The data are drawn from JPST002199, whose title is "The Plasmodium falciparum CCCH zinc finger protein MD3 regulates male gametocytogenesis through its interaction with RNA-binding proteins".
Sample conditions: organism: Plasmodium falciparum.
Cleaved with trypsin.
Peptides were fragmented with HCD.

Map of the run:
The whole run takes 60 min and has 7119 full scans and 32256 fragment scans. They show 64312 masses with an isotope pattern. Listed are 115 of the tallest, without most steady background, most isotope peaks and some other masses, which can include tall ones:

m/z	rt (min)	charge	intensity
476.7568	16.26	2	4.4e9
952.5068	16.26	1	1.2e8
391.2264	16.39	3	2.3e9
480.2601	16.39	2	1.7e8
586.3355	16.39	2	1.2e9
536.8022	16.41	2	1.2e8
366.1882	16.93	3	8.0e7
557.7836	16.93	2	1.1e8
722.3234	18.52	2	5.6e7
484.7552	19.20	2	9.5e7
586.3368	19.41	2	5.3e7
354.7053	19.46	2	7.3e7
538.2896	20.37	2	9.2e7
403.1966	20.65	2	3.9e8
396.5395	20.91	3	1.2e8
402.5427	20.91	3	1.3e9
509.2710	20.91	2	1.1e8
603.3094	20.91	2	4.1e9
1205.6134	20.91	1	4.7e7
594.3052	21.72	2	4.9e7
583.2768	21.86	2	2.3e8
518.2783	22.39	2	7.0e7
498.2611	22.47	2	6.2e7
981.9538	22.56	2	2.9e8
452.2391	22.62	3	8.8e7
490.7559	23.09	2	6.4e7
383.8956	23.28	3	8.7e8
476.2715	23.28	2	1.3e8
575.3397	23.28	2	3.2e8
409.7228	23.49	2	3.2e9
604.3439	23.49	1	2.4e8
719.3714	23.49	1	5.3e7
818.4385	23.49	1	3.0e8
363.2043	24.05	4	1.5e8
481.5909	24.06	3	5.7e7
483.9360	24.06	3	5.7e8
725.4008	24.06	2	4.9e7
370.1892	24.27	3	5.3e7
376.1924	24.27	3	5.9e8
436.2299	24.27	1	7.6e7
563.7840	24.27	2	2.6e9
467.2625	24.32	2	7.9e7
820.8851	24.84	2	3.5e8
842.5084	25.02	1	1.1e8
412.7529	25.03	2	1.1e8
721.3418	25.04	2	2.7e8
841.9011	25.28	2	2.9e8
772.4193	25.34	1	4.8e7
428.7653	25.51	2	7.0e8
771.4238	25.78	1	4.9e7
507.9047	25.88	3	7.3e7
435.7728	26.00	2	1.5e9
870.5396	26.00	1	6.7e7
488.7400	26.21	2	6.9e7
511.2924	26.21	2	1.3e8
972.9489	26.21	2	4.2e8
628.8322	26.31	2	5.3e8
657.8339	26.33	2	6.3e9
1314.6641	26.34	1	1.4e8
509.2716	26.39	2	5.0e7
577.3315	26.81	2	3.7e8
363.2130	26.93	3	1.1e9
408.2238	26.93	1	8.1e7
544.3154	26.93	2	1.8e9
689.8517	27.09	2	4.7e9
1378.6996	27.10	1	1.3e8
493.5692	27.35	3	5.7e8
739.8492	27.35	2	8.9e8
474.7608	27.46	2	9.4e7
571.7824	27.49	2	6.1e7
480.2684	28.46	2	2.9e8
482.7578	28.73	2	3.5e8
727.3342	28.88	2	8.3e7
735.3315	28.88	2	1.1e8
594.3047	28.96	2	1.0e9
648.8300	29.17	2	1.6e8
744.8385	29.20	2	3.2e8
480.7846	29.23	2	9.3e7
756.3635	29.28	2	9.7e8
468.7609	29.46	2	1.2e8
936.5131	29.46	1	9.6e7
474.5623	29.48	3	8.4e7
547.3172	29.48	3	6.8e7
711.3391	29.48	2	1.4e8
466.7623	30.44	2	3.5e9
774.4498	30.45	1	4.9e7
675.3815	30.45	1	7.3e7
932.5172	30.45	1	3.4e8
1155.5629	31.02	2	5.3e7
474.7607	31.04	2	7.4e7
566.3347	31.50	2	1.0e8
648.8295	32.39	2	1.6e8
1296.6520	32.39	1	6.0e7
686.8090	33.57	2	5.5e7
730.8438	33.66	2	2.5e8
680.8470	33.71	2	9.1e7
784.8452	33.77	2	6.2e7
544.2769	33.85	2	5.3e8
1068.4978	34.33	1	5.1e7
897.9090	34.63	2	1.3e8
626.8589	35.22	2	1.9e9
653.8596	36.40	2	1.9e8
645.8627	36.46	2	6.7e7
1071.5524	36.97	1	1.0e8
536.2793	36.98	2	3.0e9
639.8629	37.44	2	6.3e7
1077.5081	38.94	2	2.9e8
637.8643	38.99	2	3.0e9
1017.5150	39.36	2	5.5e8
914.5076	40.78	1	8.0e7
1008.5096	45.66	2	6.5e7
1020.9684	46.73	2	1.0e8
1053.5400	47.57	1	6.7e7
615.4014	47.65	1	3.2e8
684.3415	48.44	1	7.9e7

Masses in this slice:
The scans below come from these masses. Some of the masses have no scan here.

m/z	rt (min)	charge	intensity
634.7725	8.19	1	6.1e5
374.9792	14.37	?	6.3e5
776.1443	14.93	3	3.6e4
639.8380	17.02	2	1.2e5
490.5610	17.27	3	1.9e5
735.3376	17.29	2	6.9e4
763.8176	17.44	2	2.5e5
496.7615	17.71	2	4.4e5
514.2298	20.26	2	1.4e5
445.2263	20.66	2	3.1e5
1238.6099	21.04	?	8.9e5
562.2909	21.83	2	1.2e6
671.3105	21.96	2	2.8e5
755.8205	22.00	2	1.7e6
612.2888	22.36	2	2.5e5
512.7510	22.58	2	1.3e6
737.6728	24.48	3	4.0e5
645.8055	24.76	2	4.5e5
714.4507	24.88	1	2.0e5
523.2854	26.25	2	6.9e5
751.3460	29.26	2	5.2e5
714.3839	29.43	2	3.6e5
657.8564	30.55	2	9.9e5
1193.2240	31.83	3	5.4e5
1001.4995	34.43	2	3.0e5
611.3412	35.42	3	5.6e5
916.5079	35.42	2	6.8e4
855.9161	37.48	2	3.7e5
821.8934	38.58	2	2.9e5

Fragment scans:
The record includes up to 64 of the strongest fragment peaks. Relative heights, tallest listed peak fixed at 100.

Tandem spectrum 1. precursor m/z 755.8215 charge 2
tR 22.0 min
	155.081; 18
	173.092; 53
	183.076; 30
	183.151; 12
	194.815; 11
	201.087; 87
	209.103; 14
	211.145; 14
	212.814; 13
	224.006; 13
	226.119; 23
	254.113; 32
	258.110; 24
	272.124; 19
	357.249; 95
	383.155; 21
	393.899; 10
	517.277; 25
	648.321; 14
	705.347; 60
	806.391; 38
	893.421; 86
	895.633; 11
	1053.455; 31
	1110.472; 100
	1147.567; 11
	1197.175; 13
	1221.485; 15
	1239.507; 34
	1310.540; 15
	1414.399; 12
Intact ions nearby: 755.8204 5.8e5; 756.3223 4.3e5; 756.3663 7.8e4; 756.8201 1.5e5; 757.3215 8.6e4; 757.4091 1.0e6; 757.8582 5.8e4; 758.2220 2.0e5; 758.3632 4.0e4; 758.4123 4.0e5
Match: EAAEGC[+57.0215]STGMC[+57.0215]PLK (99%)
Peak annotations:
	155.081; 18 n/a
	173.092; 53 a(2)
	183.076; 30 b(2)-H2O
	183.151; 12 int PL-CO
	194.815; 11 n/a
	201.087; 87 b(2)
	209.103; 14 n/a
	211.145; 14 int PL
	212.814; 13 n/a
	224.006; 13 n/a
	226.119; 23 n/a
	254.113; 32 b(3)-H2O
	258.110; 24 int AEG
	272.124; 19 b(3)
	357.249; 95 y(3)
	383.155; 21 b(4)-H2O
	393.899; 10 n/a
	517.277; 25 y(4)
	648.321; 14 y(5)
	705.347; 60 y(6)
	806.391; 38 y(7)
	893.421; 86 y(8)
	895.633; 11 n/a
	1053.455; 31 y(9)
	1110.472; 100 y(10)
	1147.567; 11 n/a
	1197.175; 13 n/a
	1221.485; 15 n/a
	1239.507; 34 y(11)
	1310.540; 15 y(12)
	1414.399; 12 n/a

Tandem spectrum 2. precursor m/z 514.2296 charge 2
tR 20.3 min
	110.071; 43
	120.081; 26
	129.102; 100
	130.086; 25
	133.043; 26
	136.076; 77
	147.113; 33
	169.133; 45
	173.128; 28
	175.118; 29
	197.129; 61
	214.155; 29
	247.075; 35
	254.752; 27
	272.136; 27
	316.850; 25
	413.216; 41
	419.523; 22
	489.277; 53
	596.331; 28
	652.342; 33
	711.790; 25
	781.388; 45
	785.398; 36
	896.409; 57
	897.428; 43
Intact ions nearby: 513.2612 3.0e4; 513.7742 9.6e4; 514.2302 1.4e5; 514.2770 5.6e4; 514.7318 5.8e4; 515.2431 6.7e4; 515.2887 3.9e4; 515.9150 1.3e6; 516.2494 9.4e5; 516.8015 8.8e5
Match: MDEYSINR (99%)
Peak annotations:
	110.071; 43 n/a
	120.081; 26 n/a
	129.102; 100 n/a
	130.086; 25 n/a
	133.043; 26 n/a
	136.076; 77 immonium Y
	147.113; 33 n/a
	169.133; 45 n/a
	173.128; 28 n/a
	175.118; 29 y(1)
	197.129; 61 n/a
	214.155; 29 n/a
	247.075; 35 b(2)
	254.752; 27 n/a
	272.136; 27 y(2)-NH3
	316.850; 25 n/a
	413.216; 41 n/a
	419.523; 22 n/a
	489.277; 53 y(4)
	596.331; 28 n/a
	652.342; 33 y(5)
	711.790; 25 n/a
	781.388; 45 y(6)
	785.398; 36 n/a
	896.409; 57 y(7)
	897.428; 43 n/a

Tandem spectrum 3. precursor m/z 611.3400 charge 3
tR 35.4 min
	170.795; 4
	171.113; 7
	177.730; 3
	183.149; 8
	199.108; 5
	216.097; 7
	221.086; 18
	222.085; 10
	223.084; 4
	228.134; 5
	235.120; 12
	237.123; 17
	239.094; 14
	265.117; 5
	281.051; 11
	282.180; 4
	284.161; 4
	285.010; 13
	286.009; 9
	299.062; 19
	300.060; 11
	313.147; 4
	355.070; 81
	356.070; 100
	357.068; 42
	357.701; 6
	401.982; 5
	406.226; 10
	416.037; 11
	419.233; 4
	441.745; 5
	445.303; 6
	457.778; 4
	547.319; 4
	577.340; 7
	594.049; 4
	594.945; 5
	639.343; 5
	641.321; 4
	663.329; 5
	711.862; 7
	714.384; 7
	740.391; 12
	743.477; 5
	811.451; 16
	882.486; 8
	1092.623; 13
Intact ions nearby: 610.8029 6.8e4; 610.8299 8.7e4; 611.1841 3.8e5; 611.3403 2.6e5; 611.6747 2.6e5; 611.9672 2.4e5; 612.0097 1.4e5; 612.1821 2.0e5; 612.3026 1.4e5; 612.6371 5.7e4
Match: TPTNINVPIAPHVSLMK (90%)
Peak annotations:
	170.795; 4 n/a
	171.113; 7 a(2)
	177.730; 3 n/a
	183.149; 8 n/a
	199.108; 5 b(2)
	216.097; 7 n/a
	221.086; 18 n/a
	222.085; 10 n/a
	223.084; 4 n/a
	228.134; 5 n/a
	235.120; 12 n/a
	237.123; 17 n/a
	239.094; 14 n/a
	265.117; 5 n/a
	281.051; 11 n/a
	282.180; 4 n/a
	284.161; 4 n/a
	285.010; 13 n/a
	286.009; 9 n/a
	299.062; 19 n/a
	300.060; 11 n/a
	313.147; 4 n/a
	355.070; 81 n/a
	356.070; 100 n/a
	357.068; 42 n/a
	357.701; 6 y(6)++
	401.982; 5 n/a
	406.226; 10 y(7)++
	416.037; 11 n/a
	419.233; 4 n/a
	441.745; 5 y(8)++
	445.303; 6 n/a
	457.778; 4 n/a
	547.319; 4 n/a
	577.340; 7 y(5)
	594.049; 4 n/a
	594.945; 5 n/a
	639.343; 5 n/a
	641.321; 4 b(6)
	663.329; 5 n/a
	711.862; 7 n/a
	714.384; 7 y(6)
	740.391; 12 b(7)
	743.477; 5 n/a
	811.451; 16 y(7)
	882.486; 8 y(8)
	1092.623; 13 y(10)

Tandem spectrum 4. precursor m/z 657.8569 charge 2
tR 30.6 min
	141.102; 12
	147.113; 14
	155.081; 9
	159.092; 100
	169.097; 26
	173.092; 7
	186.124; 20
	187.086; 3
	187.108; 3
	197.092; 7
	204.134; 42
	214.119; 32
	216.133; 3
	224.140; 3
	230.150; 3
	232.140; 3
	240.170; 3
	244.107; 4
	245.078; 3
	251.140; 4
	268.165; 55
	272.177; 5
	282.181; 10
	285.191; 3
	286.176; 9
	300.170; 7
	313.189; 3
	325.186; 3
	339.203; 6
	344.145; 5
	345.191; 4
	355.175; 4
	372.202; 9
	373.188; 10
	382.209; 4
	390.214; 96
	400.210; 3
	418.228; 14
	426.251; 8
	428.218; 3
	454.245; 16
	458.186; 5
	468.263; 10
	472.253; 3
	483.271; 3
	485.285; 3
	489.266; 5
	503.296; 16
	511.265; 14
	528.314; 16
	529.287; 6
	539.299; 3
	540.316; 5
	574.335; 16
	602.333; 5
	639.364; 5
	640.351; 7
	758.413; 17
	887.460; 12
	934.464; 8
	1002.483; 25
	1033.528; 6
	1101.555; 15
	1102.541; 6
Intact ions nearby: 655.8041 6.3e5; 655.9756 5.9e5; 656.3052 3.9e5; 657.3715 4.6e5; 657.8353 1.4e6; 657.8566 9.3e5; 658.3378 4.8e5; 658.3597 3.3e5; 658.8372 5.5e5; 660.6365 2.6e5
Match: PAIVSMNIAPSSK (65%); other (35%)
Peak annotations:
	141.102; 12 a(2)
	147.113; 14 y(1)
	155.081; 9 n/a
	159.092; 100 n/a
	169.097; 26 b(2)
	173.092; 7 n/a
	186.124; 20 n/a
	187.086; 3 n/a
	187.108; 3 n/a
	197.092; 7 n/a
	204.134; 42 n/a
	214.119; 32 n/a
	216.133; 3 y(2)-H2O
	224.140; 3 n/a
	230.150; 3 n/a
	232.140; 3 n/a
	240.170; 3 n/a
	244.107; 4 n/a
	245.078; 3 n/a
	251.140; 4 n/a
	268.165; 55 n/a
	272.177; 5 n/a
	282.181; 10 b(3)
	285.191; 3 n/a
	286.176; 9 n/a
	300.170; 7 n/a
	313.189; 3 n/a
	325.186; 3 n/a
	339.203; 6 n/a
	344.145; 5 n/a
	345.191; 4 n/a
	355.175; 4 n/a
	372.202; 9 n/a
	373.188; 10 n/a
	382.209; 4 n/a
	390.214; 96 n/a
	400.210; 3 n/a
	418.228; 14 y(4)
	426.251; 8 n/a
	428.218; 3 n/a
	454.245; 16 n/a
	458.186; 5 n/a
	468.263; 10 n/a
	472.253; 3 n/a
	483.271; 3 n/a
	485.285; 3 n/a
	489.266; 5 y(5)
	503.296; 16 n/a
	511.265; 14 n/a
	528.314; 16 n/a
	529.287; 6 n/a
	539.299; 3 n/a
	540.316; 5 n/a
	574.335; 16 n/a
	602.333; 5 n/a
	639.364; 5 n/a
	640.351; 7 n/a
	758.413; 17 n/a
	887.460; 12 n/a
	934.464; 8 y(9)
	1002.483; 25 n/a
	1033.528; 6 y(10)
	1101.555; 15 n/a
	1102.541; 6 n/a

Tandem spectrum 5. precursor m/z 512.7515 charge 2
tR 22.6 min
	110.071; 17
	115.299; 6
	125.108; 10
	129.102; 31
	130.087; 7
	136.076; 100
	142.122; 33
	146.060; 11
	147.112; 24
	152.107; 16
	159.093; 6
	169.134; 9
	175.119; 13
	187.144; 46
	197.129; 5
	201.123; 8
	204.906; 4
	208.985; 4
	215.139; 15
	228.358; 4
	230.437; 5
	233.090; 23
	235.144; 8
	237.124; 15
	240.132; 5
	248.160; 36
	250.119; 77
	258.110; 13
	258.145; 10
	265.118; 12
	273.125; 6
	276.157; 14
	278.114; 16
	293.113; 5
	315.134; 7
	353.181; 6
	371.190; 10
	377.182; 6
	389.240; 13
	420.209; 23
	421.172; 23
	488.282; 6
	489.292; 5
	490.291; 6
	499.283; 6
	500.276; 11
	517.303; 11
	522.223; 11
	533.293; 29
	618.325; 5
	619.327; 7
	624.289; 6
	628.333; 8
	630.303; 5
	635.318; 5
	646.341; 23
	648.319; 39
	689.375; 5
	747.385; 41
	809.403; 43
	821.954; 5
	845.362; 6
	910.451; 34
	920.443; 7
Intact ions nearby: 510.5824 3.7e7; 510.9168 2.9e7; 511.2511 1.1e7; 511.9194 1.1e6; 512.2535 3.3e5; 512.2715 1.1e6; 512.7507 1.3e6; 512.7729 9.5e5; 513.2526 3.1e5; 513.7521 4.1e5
Match: NYVDIGDTK (99%)
Peak annotations:
	110.071; 17 n/a
	115.299; 6 n/a
	125.108; 10 n/a
	129.102; 31 y(1)-H2O
	130.087; 7 y(1)-NH3
	136.076; 100 immonium Y
	142.122; 33 n/a
	146.060; 11 n/a
	147.112; 24 y(1)
	152.107; 16 n/a
	159.093; 6 n/a
	169.134; 9 n/a
	175.119; 13 n/a
	187.144; 46 n/a
	197.129; 5 n/a
	201.123; 8 n/a
	204.906; 4 n/a
	208.985; 4 n/a
	215.139; 15 n/a
	228.358; 4 n/a
	230.437; 5 n/a
	233.090; 23 n/a
	235.144; 8 n/a
	237.124; 15 n/a
	240.132; 5 n/a
	248.160; 36 y(2)
	250.119; 77 a(2)
	258.110; 13 n/a
	258.145; 10 y(5)-H2O++
	265.118; 12 n/a
	273.125; 6 n/a
	276.157; 14 n/a
	278.114; 16 b(2)
	293.113; 5 n/a
	315.134; 7 n/a
	353.181; 6 n/a
	371.190; 10 n/a
	377.182; 6 b(3)
	389.240; 13 n/a
	420.209; 23 y(4)
	421.172; 23 n/a
	488.282; 6 n/a
	489.292; 5 n/a
	490.291; 6 n/a
	499.283; 6 n/a
	500.276; 11 n/a
	517.303; 11 n/a
	522.223; 11 n/a
	533.293; 29 y(5)
	618.325; 5 n/a
	619.327; 7 n/a
	624.289; 6 n/a
	628.333; 8 n/a
	630.303; 5 y(6)-H2O
	635.318; 5 n/a
	646.341; 23 n/a
	648.319; 39 y(6)
	689.375; 5 n/a
	747.385; 41 y(7)
	809.403; 43 n/a
	821.954; 5 n/a
	845.362; 6 n/a
	910.451; 34 y(8)
	920.443; 7 n/a

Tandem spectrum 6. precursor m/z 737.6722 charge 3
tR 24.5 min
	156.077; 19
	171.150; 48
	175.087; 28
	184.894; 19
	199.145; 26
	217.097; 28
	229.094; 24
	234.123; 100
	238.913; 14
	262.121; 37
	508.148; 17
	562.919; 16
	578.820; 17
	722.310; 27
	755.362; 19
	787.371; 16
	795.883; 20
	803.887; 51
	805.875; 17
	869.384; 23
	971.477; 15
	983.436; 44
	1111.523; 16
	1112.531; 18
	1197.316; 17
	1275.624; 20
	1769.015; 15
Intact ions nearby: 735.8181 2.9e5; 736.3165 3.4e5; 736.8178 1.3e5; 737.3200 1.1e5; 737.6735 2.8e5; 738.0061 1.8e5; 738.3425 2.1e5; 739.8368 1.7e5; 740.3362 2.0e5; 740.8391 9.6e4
Match: NFNNNPNGNIKNFTNDNMK as its M+1 isotope (85%); other (15%)
Peak annotations:
	156.077; 19 n/a
	171.150; 48 n/a
	175.087; 28 n/a
	184.894; 19 n/a
	199.145; 26 n/a
	217.097; 28 n/a
	229.094; 24 int NN
	234.123; 100 a(2)
	238.913; 14 n/a
	262.121; 37 b(2)
	508.148; 17 n/a
	562.919; 16 n/a
	578.820; 17 n/a
	722.310; 27 y(6)
	755.362; 19 y(13)++
	787.371; 16 n/a
	795.883; 20 n/a
	803.887; 51 y(14)++
	805.875; 17 n/a
	869.384; 23 y(7)
	971.477; 15 n/a
	983.436; 44 y(8)
	1111.523; 16 y(9)
	1112.531; 18 y(9) isotope
	1197.316; 17 n/a
	1275.624; 20 n/a
	1769.015; 15 n/a

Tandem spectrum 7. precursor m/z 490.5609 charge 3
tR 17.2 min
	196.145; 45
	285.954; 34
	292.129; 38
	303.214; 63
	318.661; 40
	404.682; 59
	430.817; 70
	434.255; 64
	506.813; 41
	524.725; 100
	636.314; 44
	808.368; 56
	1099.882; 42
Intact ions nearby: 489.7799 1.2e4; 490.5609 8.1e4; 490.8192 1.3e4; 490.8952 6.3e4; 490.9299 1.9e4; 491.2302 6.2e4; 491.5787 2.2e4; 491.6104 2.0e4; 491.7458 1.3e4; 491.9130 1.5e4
Match: QLYQEGDSDMKR (90%)
Peak annotations:
	196.145; 45 n/a
	285.954; 34 n/a
	292.129; 38 int YQ
	303.214; 63 y(2)
	318.661; 40 y(5)++
	404.682; 59 y(7)++
	430.817; 70 n/a
	434.255; 64 y(3)
	506.813; 41 n/a
	524.725; 100 y(9)-NH3++
	636.314; 44 y(5)
	808.368; 56 y(7)
	1099.882; 42 n/a

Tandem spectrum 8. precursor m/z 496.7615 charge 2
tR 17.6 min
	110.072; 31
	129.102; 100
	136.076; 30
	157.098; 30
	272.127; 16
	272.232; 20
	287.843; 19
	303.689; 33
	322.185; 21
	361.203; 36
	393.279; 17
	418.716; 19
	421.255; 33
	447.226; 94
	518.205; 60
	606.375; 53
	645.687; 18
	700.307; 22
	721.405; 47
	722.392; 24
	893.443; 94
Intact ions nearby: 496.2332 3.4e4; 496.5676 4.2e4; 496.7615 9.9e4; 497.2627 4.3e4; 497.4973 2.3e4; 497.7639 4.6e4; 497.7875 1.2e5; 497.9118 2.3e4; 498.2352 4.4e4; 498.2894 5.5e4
Match: VGDDGKVFR (99%)
Peak annotations:
	110.072; 31 n/a
	129.102; 100 a(2)
	136.076; 30 n/a
	157.098; 30 b(2)
	272.127; 16 b(3)
	272.232; 20 n/a
	287.843; 19 n/a
	303.689; 33 y(5)++
	322.185; 21 y(2)
	361.203; 36 y(6)++
	393.279; 17 n/a
	418.716; 19 y(7)++
	421.255; 33 y(3)
	447.226; 94 y(8)++
	518.205; 60 n/a
	606.375; 53 y(5)
	645.687; 18 n/a
	700.307; 22 n/a
	721.405; 47 y(6)
	722.392; 24 n/a
	893.443; 94 y(8)

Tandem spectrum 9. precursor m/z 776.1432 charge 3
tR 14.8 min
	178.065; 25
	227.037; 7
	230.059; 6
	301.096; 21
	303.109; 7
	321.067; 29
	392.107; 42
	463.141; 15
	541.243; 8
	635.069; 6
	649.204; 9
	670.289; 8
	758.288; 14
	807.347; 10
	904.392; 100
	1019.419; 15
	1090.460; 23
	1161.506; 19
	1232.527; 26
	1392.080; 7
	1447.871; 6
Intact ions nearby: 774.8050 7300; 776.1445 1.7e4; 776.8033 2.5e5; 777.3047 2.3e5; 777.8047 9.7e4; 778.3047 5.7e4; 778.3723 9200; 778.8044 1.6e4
Match: no peptide assigned
Seems to contain ions of: C[+57.0215]C[+57.0215]AAADPHEC[+57.0215]YAK [z=2] - 321.067: b(2), 392.107: b(3), 463.141: b(4), 541.243: y(4), 649.204: b(6), 670.289: y(5), 807.347: y(6), 904.392: y(7), 1019.419: y(8), 1090.460: y(9), 1161.506: y(10)

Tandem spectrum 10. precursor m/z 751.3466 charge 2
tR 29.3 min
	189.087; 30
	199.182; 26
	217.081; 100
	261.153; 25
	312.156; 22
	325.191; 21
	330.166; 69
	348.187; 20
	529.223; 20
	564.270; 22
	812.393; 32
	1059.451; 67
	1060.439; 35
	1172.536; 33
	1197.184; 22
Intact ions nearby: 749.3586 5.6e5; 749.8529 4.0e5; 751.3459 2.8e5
Match: TDIISC[+57.0215]TFTDSNK (99%)
Peak annotations:
	189.087; 30 a(2)
	199.182; 26 n/a
	217.081; 100 b(2)
	261.153; 25 y(2)
	312.156; 22 b(3)-H2O
	325.191; 21 n/a
	330.166; 69 b(3)
	348.187; 20 y(3)
	529.223; 20 n/a
	564.270; 22 y(5)
	812.393; 32 y(7)
	1059.451; 67 y(9)
	1060.439; 35 n/a
	1172.536; 33 y(10)
	1197.184; 22 n/a

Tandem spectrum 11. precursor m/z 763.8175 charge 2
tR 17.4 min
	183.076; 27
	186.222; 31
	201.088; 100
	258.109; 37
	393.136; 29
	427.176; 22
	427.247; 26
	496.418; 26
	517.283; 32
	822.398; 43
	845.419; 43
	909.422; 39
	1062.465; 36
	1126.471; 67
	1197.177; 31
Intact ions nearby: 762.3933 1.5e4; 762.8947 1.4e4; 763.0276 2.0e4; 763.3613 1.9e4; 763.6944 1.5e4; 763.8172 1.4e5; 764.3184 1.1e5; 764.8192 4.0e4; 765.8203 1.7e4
Against scan 1, the neutral mass is about 15.99 Da heavier. Shared peaks include that scan's b(2) and y(4). Moved by the same mass: that scan's y(7) to 822.398, y(8) to 909.422, y(10) to 1126.471.
Match: EAAEGC[+57.0215]STGM[+15.9949]C[+57.0215]PLK (90%)
Peak annotations:
	183.076; 27 b(2)-H2O
	186.222; 31 n/a
	201.088; 100 b(2)
	258.109; 37 int AEG
	393.136; 29 n/a
	427.176; 22 n/a
	427.247; 26 n/a
	496.418; 26 n/a
	517.283; 32 y(4)
	822.398; 43 y(7)
	845.419; 43 y(8)-CH4SO
	909.422; 39 y(8)
	1062.465; 36 n/a
	1126.471; 67 y(10)
	1197.177; 31 n/a

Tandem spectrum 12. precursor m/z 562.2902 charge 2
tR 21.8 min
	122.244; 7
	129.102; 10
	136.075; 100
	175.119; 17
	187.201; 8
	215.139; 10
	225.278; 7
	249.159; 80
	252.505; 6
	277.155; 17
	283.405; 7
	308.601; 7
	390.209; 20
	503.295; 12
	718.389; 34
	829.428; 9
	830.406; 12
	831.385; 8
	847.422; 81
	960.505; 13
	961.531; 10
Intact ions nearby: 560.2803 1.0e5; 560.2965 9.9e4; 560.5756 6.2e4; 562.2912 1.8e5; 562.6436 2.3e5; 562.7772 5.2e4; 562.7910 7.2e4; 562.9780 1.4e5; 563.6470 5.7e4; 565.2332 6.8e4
Match: YLENTITNR (99%)
Peak annotations:
	122.244; 7 n/a
	129.102; 10 n/a
	136.075; 100 immonium Y
	175.119; 17 y(1)
	187.201; 8 n/a
	215.139; 10 int TI
	225.278; 7 n/a
	249.159; 80 a(2)
	252.505; 6 n/a
	277.155; 17 b(2)
	283.405; 7 n/a
	308.601; 7 n/a
	390.209; 20 y(3)
	503.295; 12 y(4)
	718.389; 34 y(6)
	829.428; 9 y(7)-H2O
	830.406; 12 y(7)-NH3
	831.385; 8 n/a
	847.422; 81 y(7)
	960.505; 13 y(8)
	961.531; 10 n/a

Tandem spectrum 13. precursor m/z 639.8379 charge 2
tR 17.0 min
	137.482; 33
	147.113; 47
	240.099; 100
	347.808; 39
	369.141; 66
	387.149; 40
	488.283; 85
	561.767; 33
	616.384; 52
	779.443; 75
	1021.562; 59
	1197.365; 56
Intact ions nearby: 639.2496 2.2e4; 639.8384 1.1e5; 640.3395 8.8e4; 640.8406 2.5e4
Match: EQELYKGQGVK (99%)
Peak annotations:
	137.482; 33 n/a
	147.113; 47 y(1)
	240.099; 100 b(2)-H2O
	347.808; 39 n/a
	369.141; 66 b(3)-H2O
	387.149; 40 b(3)
	488.283; 85 y(5)
	561.767; 33 n/a
	616.384; 52 y(6)
	779.443; 75 y(7)
	1021.562; 59 y(9)
	1197.365; 56 n/a

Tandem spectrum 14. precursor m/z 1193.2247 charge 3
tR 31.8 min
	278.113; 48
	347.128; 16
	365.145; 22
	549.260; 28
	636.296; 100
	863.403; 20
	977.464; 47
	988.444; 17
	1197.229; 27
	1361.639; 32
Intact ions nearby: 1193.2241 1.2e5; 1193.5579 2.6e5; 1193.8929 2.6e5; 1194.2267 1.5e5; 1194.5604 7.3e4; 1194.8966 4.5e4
Match: YNSISNLNNAYNAAYNINTTGNNVNNISSNNSK (60%); other (40%)
Peak annotations:
	278.113; 48 b(2)
	347.128; 16 n/a
	365.145; 22 b(3)
	549.260; 28 y(5)
	636.296; 100 y(6)
	863.403; 20 n/a
	977.464; 47 y(9)
	988.444; 17 n/a
	1197.229; 27 n/a
	1361.639; 32 y(13)

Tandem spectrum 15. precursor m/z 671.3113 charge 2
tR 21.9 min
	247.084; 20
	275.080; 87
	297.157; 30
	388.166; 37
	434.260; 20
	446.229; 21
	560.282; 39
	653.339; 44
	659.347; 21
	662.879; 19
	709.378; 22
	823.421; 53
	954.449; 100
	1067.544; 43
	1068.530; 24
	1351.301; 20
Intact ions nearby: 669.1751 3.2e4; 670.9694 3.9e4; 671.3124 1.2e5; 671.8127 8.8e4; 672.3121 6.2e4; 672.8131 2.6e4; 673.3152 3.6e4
Match: NC[+57.0215]IMNSTSSSLK (90%)
Peak annotations:
	247.084; 20 a(2)
	275.080; 87 b(2)
	297.157; 30 n/a
	388.166; 37 b(3)
	434.260; 20 y(4)
	446.229; 21 n/a
	560.282; 39 n/a
	653.339; 44 n/a
	659.347; 21 n/a
	662.879; 19 n/a
	709.378; 22 y(7)
	823.421; 53 y(8)
	954.449; 100 y(9)
	1067.544; 43 y(10)
	1068.530; 24 n/a
	1351.301; 20 n/a

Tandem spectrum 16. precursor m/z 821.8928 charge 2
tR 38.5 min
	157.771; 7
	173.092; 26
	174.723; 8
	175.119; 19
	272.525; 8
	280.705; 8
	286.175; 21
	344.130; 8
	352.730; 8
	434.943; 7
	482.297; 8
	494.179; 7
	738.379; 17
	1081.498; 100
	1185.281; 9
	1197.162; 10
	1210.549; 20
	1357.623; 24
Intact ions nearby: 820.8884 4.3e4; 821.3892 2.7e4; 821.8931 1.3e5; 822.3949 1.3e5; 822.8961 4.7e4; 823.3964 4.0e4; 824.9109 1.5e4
Match: TALFEPMDISYAER (90%)
Peak annotations:
	157.771; 7 n/a
	173.092; 26 b(2)
	174.723; 8 n/a
	175.119; 19 y(1)
	272.525; 8 n/a
	280.705; 8 n/a
	286.175; 21 b(3)
	344.130; 8 int PMD
	352.730; 8 n/a
	434.943; 7 n/a
	482.297; 8 n/a
	494.179; 7 n/a
	738.379; 17 y(6)
	1081.498; 100 y(9)
	1185.281; 9 n/a
	1197.162; 10 n/a
	1210.549; 20 y(10)
	1357.623; 24 y(11)

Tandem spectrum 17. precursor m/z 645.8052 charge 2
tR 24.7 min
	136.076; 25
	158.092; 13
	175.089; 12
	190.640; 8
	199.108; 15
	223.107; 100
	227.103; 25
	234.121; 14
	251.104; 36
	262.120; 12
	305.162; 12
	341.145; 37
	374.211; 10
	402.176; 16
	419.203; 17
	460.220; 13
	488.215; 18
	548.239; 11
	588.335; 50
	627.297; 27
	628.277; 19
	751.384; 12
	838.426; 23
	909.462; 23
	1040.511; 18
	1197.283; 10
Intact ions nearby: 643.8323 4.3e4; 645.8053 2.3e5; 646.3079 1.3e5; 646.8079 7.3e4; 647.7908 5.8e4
Match: SYMASYPSSGIK (90%)
Peak annotations:
	136.076; 25 immonium Y
	158.092; 13 n/a
	175.089; 12 n/a
	190.640; 8 n/a
	199.108; 15 n/a
	223.107; 100 a(2)
	227.103; 25 n/a
	234.121; 14 n/a
	251.104; 36 b(2)
	262.120; 12 n/a
	305.162; 12 n/a
	341.145; 37 n/a
	374.211; 10 n/a
	402.176; 16 n/a
	419.203; 17 n/a
	460.220; 13 n/a
	488.215; 18 n/a
	548.239; 11 n/a
	588.335; 50 y(6)
	627.297; 27 n/a
	628.277; 19 n/a
	751.384; 12 y(7)
	838.426; 23 y(8)
	909.462; 23 y(9)
	1040.511; 18 y(10)
	1197.283; 10 n/a

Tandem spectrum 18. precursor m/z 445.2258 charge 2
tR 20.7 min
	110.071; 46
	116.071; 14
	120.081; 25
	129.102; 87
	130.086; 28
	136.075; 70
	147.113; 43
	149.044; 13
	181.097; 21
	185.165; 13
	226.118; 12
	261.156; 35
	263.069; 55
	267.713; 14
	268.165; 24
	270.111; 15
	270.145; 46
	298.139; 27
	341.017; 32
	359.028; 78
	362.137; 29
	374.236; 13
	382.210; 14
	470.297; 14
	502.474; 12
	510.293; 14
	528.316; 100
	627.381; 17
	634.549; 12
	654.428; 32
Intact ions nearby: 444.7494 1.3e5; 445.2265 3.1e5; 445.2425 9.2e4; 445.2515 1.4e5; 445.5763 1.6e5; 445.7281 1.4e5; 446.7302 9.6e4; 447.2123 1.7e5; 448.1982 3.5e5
Match: M[+15.9949]DVPGLNK (99%)
Peak annotations:
	110.071; 46 n/a
	116.071; 14 n/a
	120.081; 25 n/a
	129.102; 87 y(1)-H2O
	130.086; 28 y(1)-NH3
	136.075; 70 n/a
	147.113; 43 y(1)
	149.044; 13 n/a
	181.097; 21 n/a
	185.165; 13 n/a
	226.118; 12 n/a
	261.156; 35 y(2)
	263.069; 55 b(2)
	267.713; 14 n/a
	268.165; 24 int PGL
	270.111; 15 n/a
	270.145; 46 n/a
	298.139; 27 b(3)-CH4SO
	341.017; 32 n/a
	359.028; 78 n/a
	362.137; 29 b(3)
	374.236; 13 y(3)
	382.210; 14 int PGLN
	470.297; 14 n/a
	502.474; 12 n/a
	510.293; 14 n/a
	528.316; 100 y(5)
	627.381; 17 y(6)
	634.549; 12 n/a
	654.428; 32 n/a

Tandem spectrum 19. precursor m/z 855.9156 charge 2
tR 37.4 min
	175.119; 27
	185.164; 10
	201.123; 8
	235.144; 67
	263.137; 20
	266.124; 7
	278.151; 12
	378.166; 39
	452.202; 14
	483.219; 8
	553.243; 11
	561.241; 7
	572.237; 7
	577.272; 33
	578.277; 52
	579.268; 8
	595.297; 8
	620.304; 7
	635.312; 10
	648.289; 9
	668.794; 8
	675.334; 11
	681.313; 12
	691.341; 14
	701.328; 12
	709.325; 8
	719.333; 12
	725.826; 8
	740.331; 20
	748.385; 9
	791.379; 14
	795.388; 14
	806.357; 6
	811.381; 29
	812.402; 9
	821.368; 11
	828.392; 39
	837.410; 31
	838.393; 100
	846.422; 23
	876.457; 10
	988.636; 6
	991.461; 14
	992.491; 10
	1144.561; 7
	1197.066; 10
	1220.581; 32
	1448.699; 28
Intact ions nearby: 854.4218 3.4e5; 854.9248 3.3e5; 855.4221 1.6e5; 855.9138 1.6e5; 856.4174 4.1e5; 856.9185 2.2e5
Match: YVDLTQDQIDELMK (99%)
Peak annotations:
	175.119; 27 n/a
	185.164; 10 n/a
	201.123; 8 n/a
	235.144; 67 a(2)
	263.137; 20 b(2)
	266.124; 7 n/a
	278.151; 12 y(2)
	378.166; 39 b(3)
	452.202; 14 n/a
	483.219; 8 n/a
	553.243; 11 n/a
	561.241; 7 n/a
	572.237; 7 n/a
	577.272; 33 n/a
	578.277; 52 n/a
	579.268; 8 n/a
	595.297; 8 n/a
	620.304; 7 n/a
	635.312; 10 y(5)
	648.289; 9 n/a
	668.794; 8 n/a
	675.334; 11 n/a
	681.313; 12 n/a
	691.341; 14 n/a
	701.328; 12 n/a
	709.325; 8 n/a
	719.333; 12 n/a
	725.826; 8 n/a
	740.331; 20 n/a
	748.385; 9 y(6)
	791.379; 14 n/a
	795.388; 14 n/a
	806.357; 6 n/a
	811.381; 29 n/a
	812.402; 9 n/a
	821.368; 11 n/a
	828.392; 39 n/a
	837.410; 31 n/a
	838.393; 100 n/a
	846.422; 23 n/a
	876.457; 10 y(7)
	988.636; 6 n/a
	991.461; 14 y(8)
	992.491; 10 n/a
	1144.561; 7 n/a
	1197.066; 10 n/a
	1220.581; 32 y(10)
	1448.699; 28 y(12)

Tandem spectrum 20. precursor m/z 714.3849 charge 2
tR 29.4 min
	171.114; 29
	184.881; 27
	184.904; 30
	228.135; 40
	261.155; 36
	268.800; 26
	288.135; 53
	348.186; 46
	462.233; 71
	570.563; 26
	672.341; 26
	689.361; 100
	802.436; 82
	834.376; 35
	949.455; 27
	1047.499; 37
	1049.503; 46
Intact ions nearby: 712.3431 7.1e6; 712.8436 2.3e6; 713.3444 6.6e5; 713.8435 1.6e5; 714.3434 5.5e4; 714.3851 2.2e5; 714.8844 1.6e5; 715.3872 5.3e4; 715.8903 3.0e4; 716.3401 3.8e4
Match: GINNNILNINSNK (99%)
Peak annotations:
	171.114; 29 b(2)
	184.881; 27 n/a
	184.904; 30 n/a
	228.135; 40 int IN
	261.155; 36 y(2)
	268.800; 26 n/a
	288.135; 53 n/a
	348.186; 46 y(3)
	462.233; 71 y(4)
	570.563; 26 n/a
	672.341; 26 y(6)-NH3
	689.361; 100 y(6)
	802.436; 82 y(7)
	834.376; 35 n/a
	949.455; 27 n/a
	1047.499; 37 n/a
	1049.503; 46 n/a

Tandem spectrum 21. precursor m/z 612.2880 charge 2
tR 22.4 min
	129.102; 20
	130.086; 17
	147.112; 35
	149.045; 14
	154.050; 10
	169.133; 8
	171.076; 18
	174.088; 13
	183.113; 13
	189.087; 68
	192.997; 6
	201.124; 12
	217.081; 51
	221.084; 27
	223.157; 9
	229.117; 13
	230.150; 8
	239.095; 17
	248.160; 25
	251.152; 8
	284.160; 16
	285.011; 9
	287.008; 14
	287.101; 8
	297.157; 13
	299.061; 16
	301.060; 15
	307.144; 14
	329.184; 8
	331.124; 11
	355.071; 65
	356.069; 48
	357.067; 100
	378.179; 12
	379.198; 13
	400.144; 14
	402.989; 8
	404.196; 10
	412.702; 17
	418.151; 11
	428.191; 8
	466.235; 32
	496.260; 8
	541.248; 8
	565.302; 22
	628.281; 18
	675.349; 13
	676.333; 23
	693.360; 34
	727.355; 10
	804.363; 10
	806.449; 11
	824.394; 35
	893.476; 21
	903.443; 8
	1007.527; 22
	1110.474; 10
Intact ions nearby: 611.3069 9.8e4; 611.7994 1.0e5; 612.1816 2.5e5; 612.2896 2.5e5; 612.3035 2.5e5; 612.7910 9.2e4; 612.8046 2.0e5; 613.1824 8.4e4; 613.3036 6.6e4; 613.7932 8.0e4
Match: IDGNPVSYAC[+57.0215]K (99%)
Peak annotations:
	129.102; 20 y(1)-H2O
	130.086; 17 y(1)-NH3
	147.112; 35 y(1)
	149.045; 14 n/a
	154.050; 10 n/a
	169.133; 8 n/a
	171.076; 18 n/a
	174.088; 13 n/a
	183.113; 13 n/a
	189.087; 68 n/a
	192.997; 6 n/a
	201.124; 12 a(2)
	217.081; 51 n/a
	221.084; 27 n/a
	223.157; 9 n/a
	229.117; 13 b(2)
	230.150; 8 n/a
	239.095; 17 n/a
	248.160; 25 n/a
	251.152; 8 n/a
	284.160; 16 n/a
	285.011; 9 n/a
	287.008; 14 n/a
	287.101; 8 n/a
	297.157; 13 n/a
	299.061; 16 n/a
	301.060; 15 n/a
	307.144; 14 y(2)
	329.184; 8 n/a
	331.124; 11 n/a
	355.071; 65 n/a
	356.069; 48 n/a
	357.067; 100 n/a
	378.179; 12 y(3)
	379.198; 13 n/a
	400.144; 14 n/a
	402.989; 8 n/a
	404.196; 10 y(7)-NH3++
	412.702; 17 y(7)++
	418.151; 11 n/a
	428.191; 8 n/a
	466.235; 32 n/a
	496.260; 8 n/a
	541.248; 8 y(4)
	565.302; 22 n/a
	628.281; 18 y(5)
	675.349; 13 n/a
	676.333; 23 n/a
	693.360; 34 n/a
	727.355; 10 y(6)
	804.363; 10 n/a
	806.449; 11 n/a
	824.394; 35 y(7)
	893.476; 21 n/a
	903.443; 8 n/a
	1007.527; 22 n/a
	1110.474; 10 y(10)

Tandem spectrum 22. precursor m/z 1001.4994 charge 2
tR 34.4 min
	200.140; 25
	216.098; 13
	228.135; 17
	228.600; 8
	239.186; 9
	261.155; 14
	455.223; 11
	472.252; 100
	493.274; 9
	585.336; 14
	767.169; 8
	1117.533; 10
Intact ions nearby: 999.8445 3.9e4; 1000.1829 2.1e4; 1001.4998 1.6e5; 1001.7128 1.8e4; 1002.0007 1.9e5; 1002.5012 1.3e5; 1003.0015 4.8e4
Match: NINTDITIC[+57.0215]DGSIIPNNK (90%)
Peak annotations:
	200.140; 25 a(2)
	216.098; 13 int NT
	228.135; 17 b(2)
	228.600; 8 n/a
	239.186; 9 n/a
	261.155; 14 y(2)
	455.223; 11 y(4)-NH3
	472.252; 100 y(4)
	493.274; 9 n/a
	585.336; 14 y(5)
	767.169; 8 n/a
	1117.533; 10 y(10)

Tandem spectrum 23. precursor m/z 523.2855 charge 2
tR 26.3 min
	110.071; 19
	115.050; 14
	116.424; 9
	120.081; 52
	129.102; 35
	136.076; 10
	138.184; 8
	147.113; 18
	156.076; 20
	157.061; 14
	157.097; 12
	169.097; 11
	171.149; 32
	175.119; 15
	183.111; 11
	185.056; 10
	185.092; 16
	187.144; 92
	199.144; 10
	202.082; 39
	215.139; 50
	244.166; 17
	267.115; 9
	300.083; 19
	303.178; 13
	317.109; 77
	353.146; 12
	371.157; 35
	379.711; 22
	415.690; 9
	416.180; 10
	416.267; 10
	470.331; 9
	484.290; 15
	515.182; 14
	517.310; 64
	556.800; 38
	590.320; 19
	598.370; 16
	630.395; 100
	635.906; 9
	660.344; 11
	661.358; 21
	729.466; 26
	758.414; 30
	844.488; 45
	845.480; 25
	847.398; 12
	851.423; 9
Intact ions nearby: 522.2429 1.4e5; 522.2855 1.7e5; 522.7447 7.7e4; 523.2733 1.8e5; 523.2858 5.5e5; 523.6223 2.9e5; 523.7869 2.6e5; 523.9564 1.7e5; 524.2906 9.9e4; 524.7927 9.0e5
Match: SNDVITLGAR (99%)
Peak annotations:
	110.071; 19 n/a
	115.050; 14 n/a
	116.424; 9 n/a
	120.081; 52 n/a
	129.102; 35 n/a
	136.076; 10 n/a
	138.184; 8 n/a
	147.113; 18 n/a
	156.076; 20 n/a
	157.061; 14 n/a
	157.097; 12 n/a
	169.097; 11 n/a
	171.149; 32 n/a
	175.119; 15 y(1)
	183.111; 11 n/a
	185.056; 10 b(2)-NH3
	185.092; 16 n/a
	187.144; 92 n/a
	199.144; 10 n/a
	202.082; 39 b(2)
	215.139; 50 n/a
	244.166; 17 n/a
	267.115; 9 n/a
	300.083; 19 b(3)-NH3
	303.178; 13 y(3)
	317.109; 77 b(3)
	353.146; 12 n/a
	371.157; 35 n/a
	379.711; 22 n/a
	415.690; 9 n/a
	416.180; 10 b(4)
	416.267; 10 y(4)
	470.331; 9 n/a
	484.290; 15 n/a
	515.182; 14 n/a
	517.310; 64 y(5)
	556.800; 38 n/a
	590.320; 19 n/a
	598.370; 16 n/a
	630.395; 100 y(6)
	635.906; 9 n/a
	660.344; 11 n/a
	661.358; 21 n/a
	729.466; 26 y(7)
	758.414; 30 n/a
	844.488; 45 y(8)
	845.480; 25 n/a
	847.398; 12 n/a
	851.423; 9 n/a

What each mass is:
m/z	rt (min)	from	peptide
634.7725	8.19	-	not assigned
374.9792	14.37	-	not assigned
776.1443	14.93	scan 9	not assigned
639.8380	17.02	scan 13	EQELYKGQGVK
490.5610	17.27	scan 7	QLYQEGDSDMKR
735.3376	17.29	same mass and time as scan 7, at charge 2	QLYQEGDSDMKR
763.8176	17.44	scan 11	EAAEGC[+57.0215]STGM[+15.9949]C[+57.0215]PLK
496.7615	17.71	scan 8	VGDDGKVFR
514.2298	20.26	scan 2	MDEYSINR
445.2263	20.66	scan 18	M[+15.9949]DVPGLNK
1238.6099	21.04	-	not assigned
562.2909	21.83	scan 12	YLENTITNR
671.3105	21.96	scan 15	NC[+57.0215]IMNSTSSSLK
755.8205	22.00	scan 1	EAAEGC[+57.0215]STGMC[+57.0215]PLK
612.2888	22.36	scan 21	IDGNPVSYAC[+57.0215]K
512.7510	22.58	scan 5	NYVDIGDTK
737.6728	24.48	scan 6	NFNNNPNGNIKNFTNDNMK as its M+1 isotope
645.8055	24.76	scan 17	SYMASYPSSGIK
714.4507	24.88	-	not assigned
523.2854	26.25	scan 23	SNDVITLGAR
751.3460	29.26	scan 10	TDIISC[+57.0215]TFTDSNK
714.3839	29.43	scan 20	GINNNILNINSNK
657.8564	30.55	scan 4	PAIVSMNIAPSSK (uncertain)
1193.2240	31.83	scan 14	YNSISNLNNAYNAAYNINTTGNNVNNISSNNSK (uncertain)
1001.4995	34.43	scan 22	NINTDITIC[+57.0215]DGSIIPNNK
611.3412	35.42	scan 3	TPTNINVPIAPHVSLMK
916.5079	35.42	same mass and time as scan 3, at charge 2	TPTNINVPIAPHVSLMK
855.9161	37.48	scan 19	YVDLTQDQIDELMK
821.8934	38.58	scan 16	TALFEPMDISYAER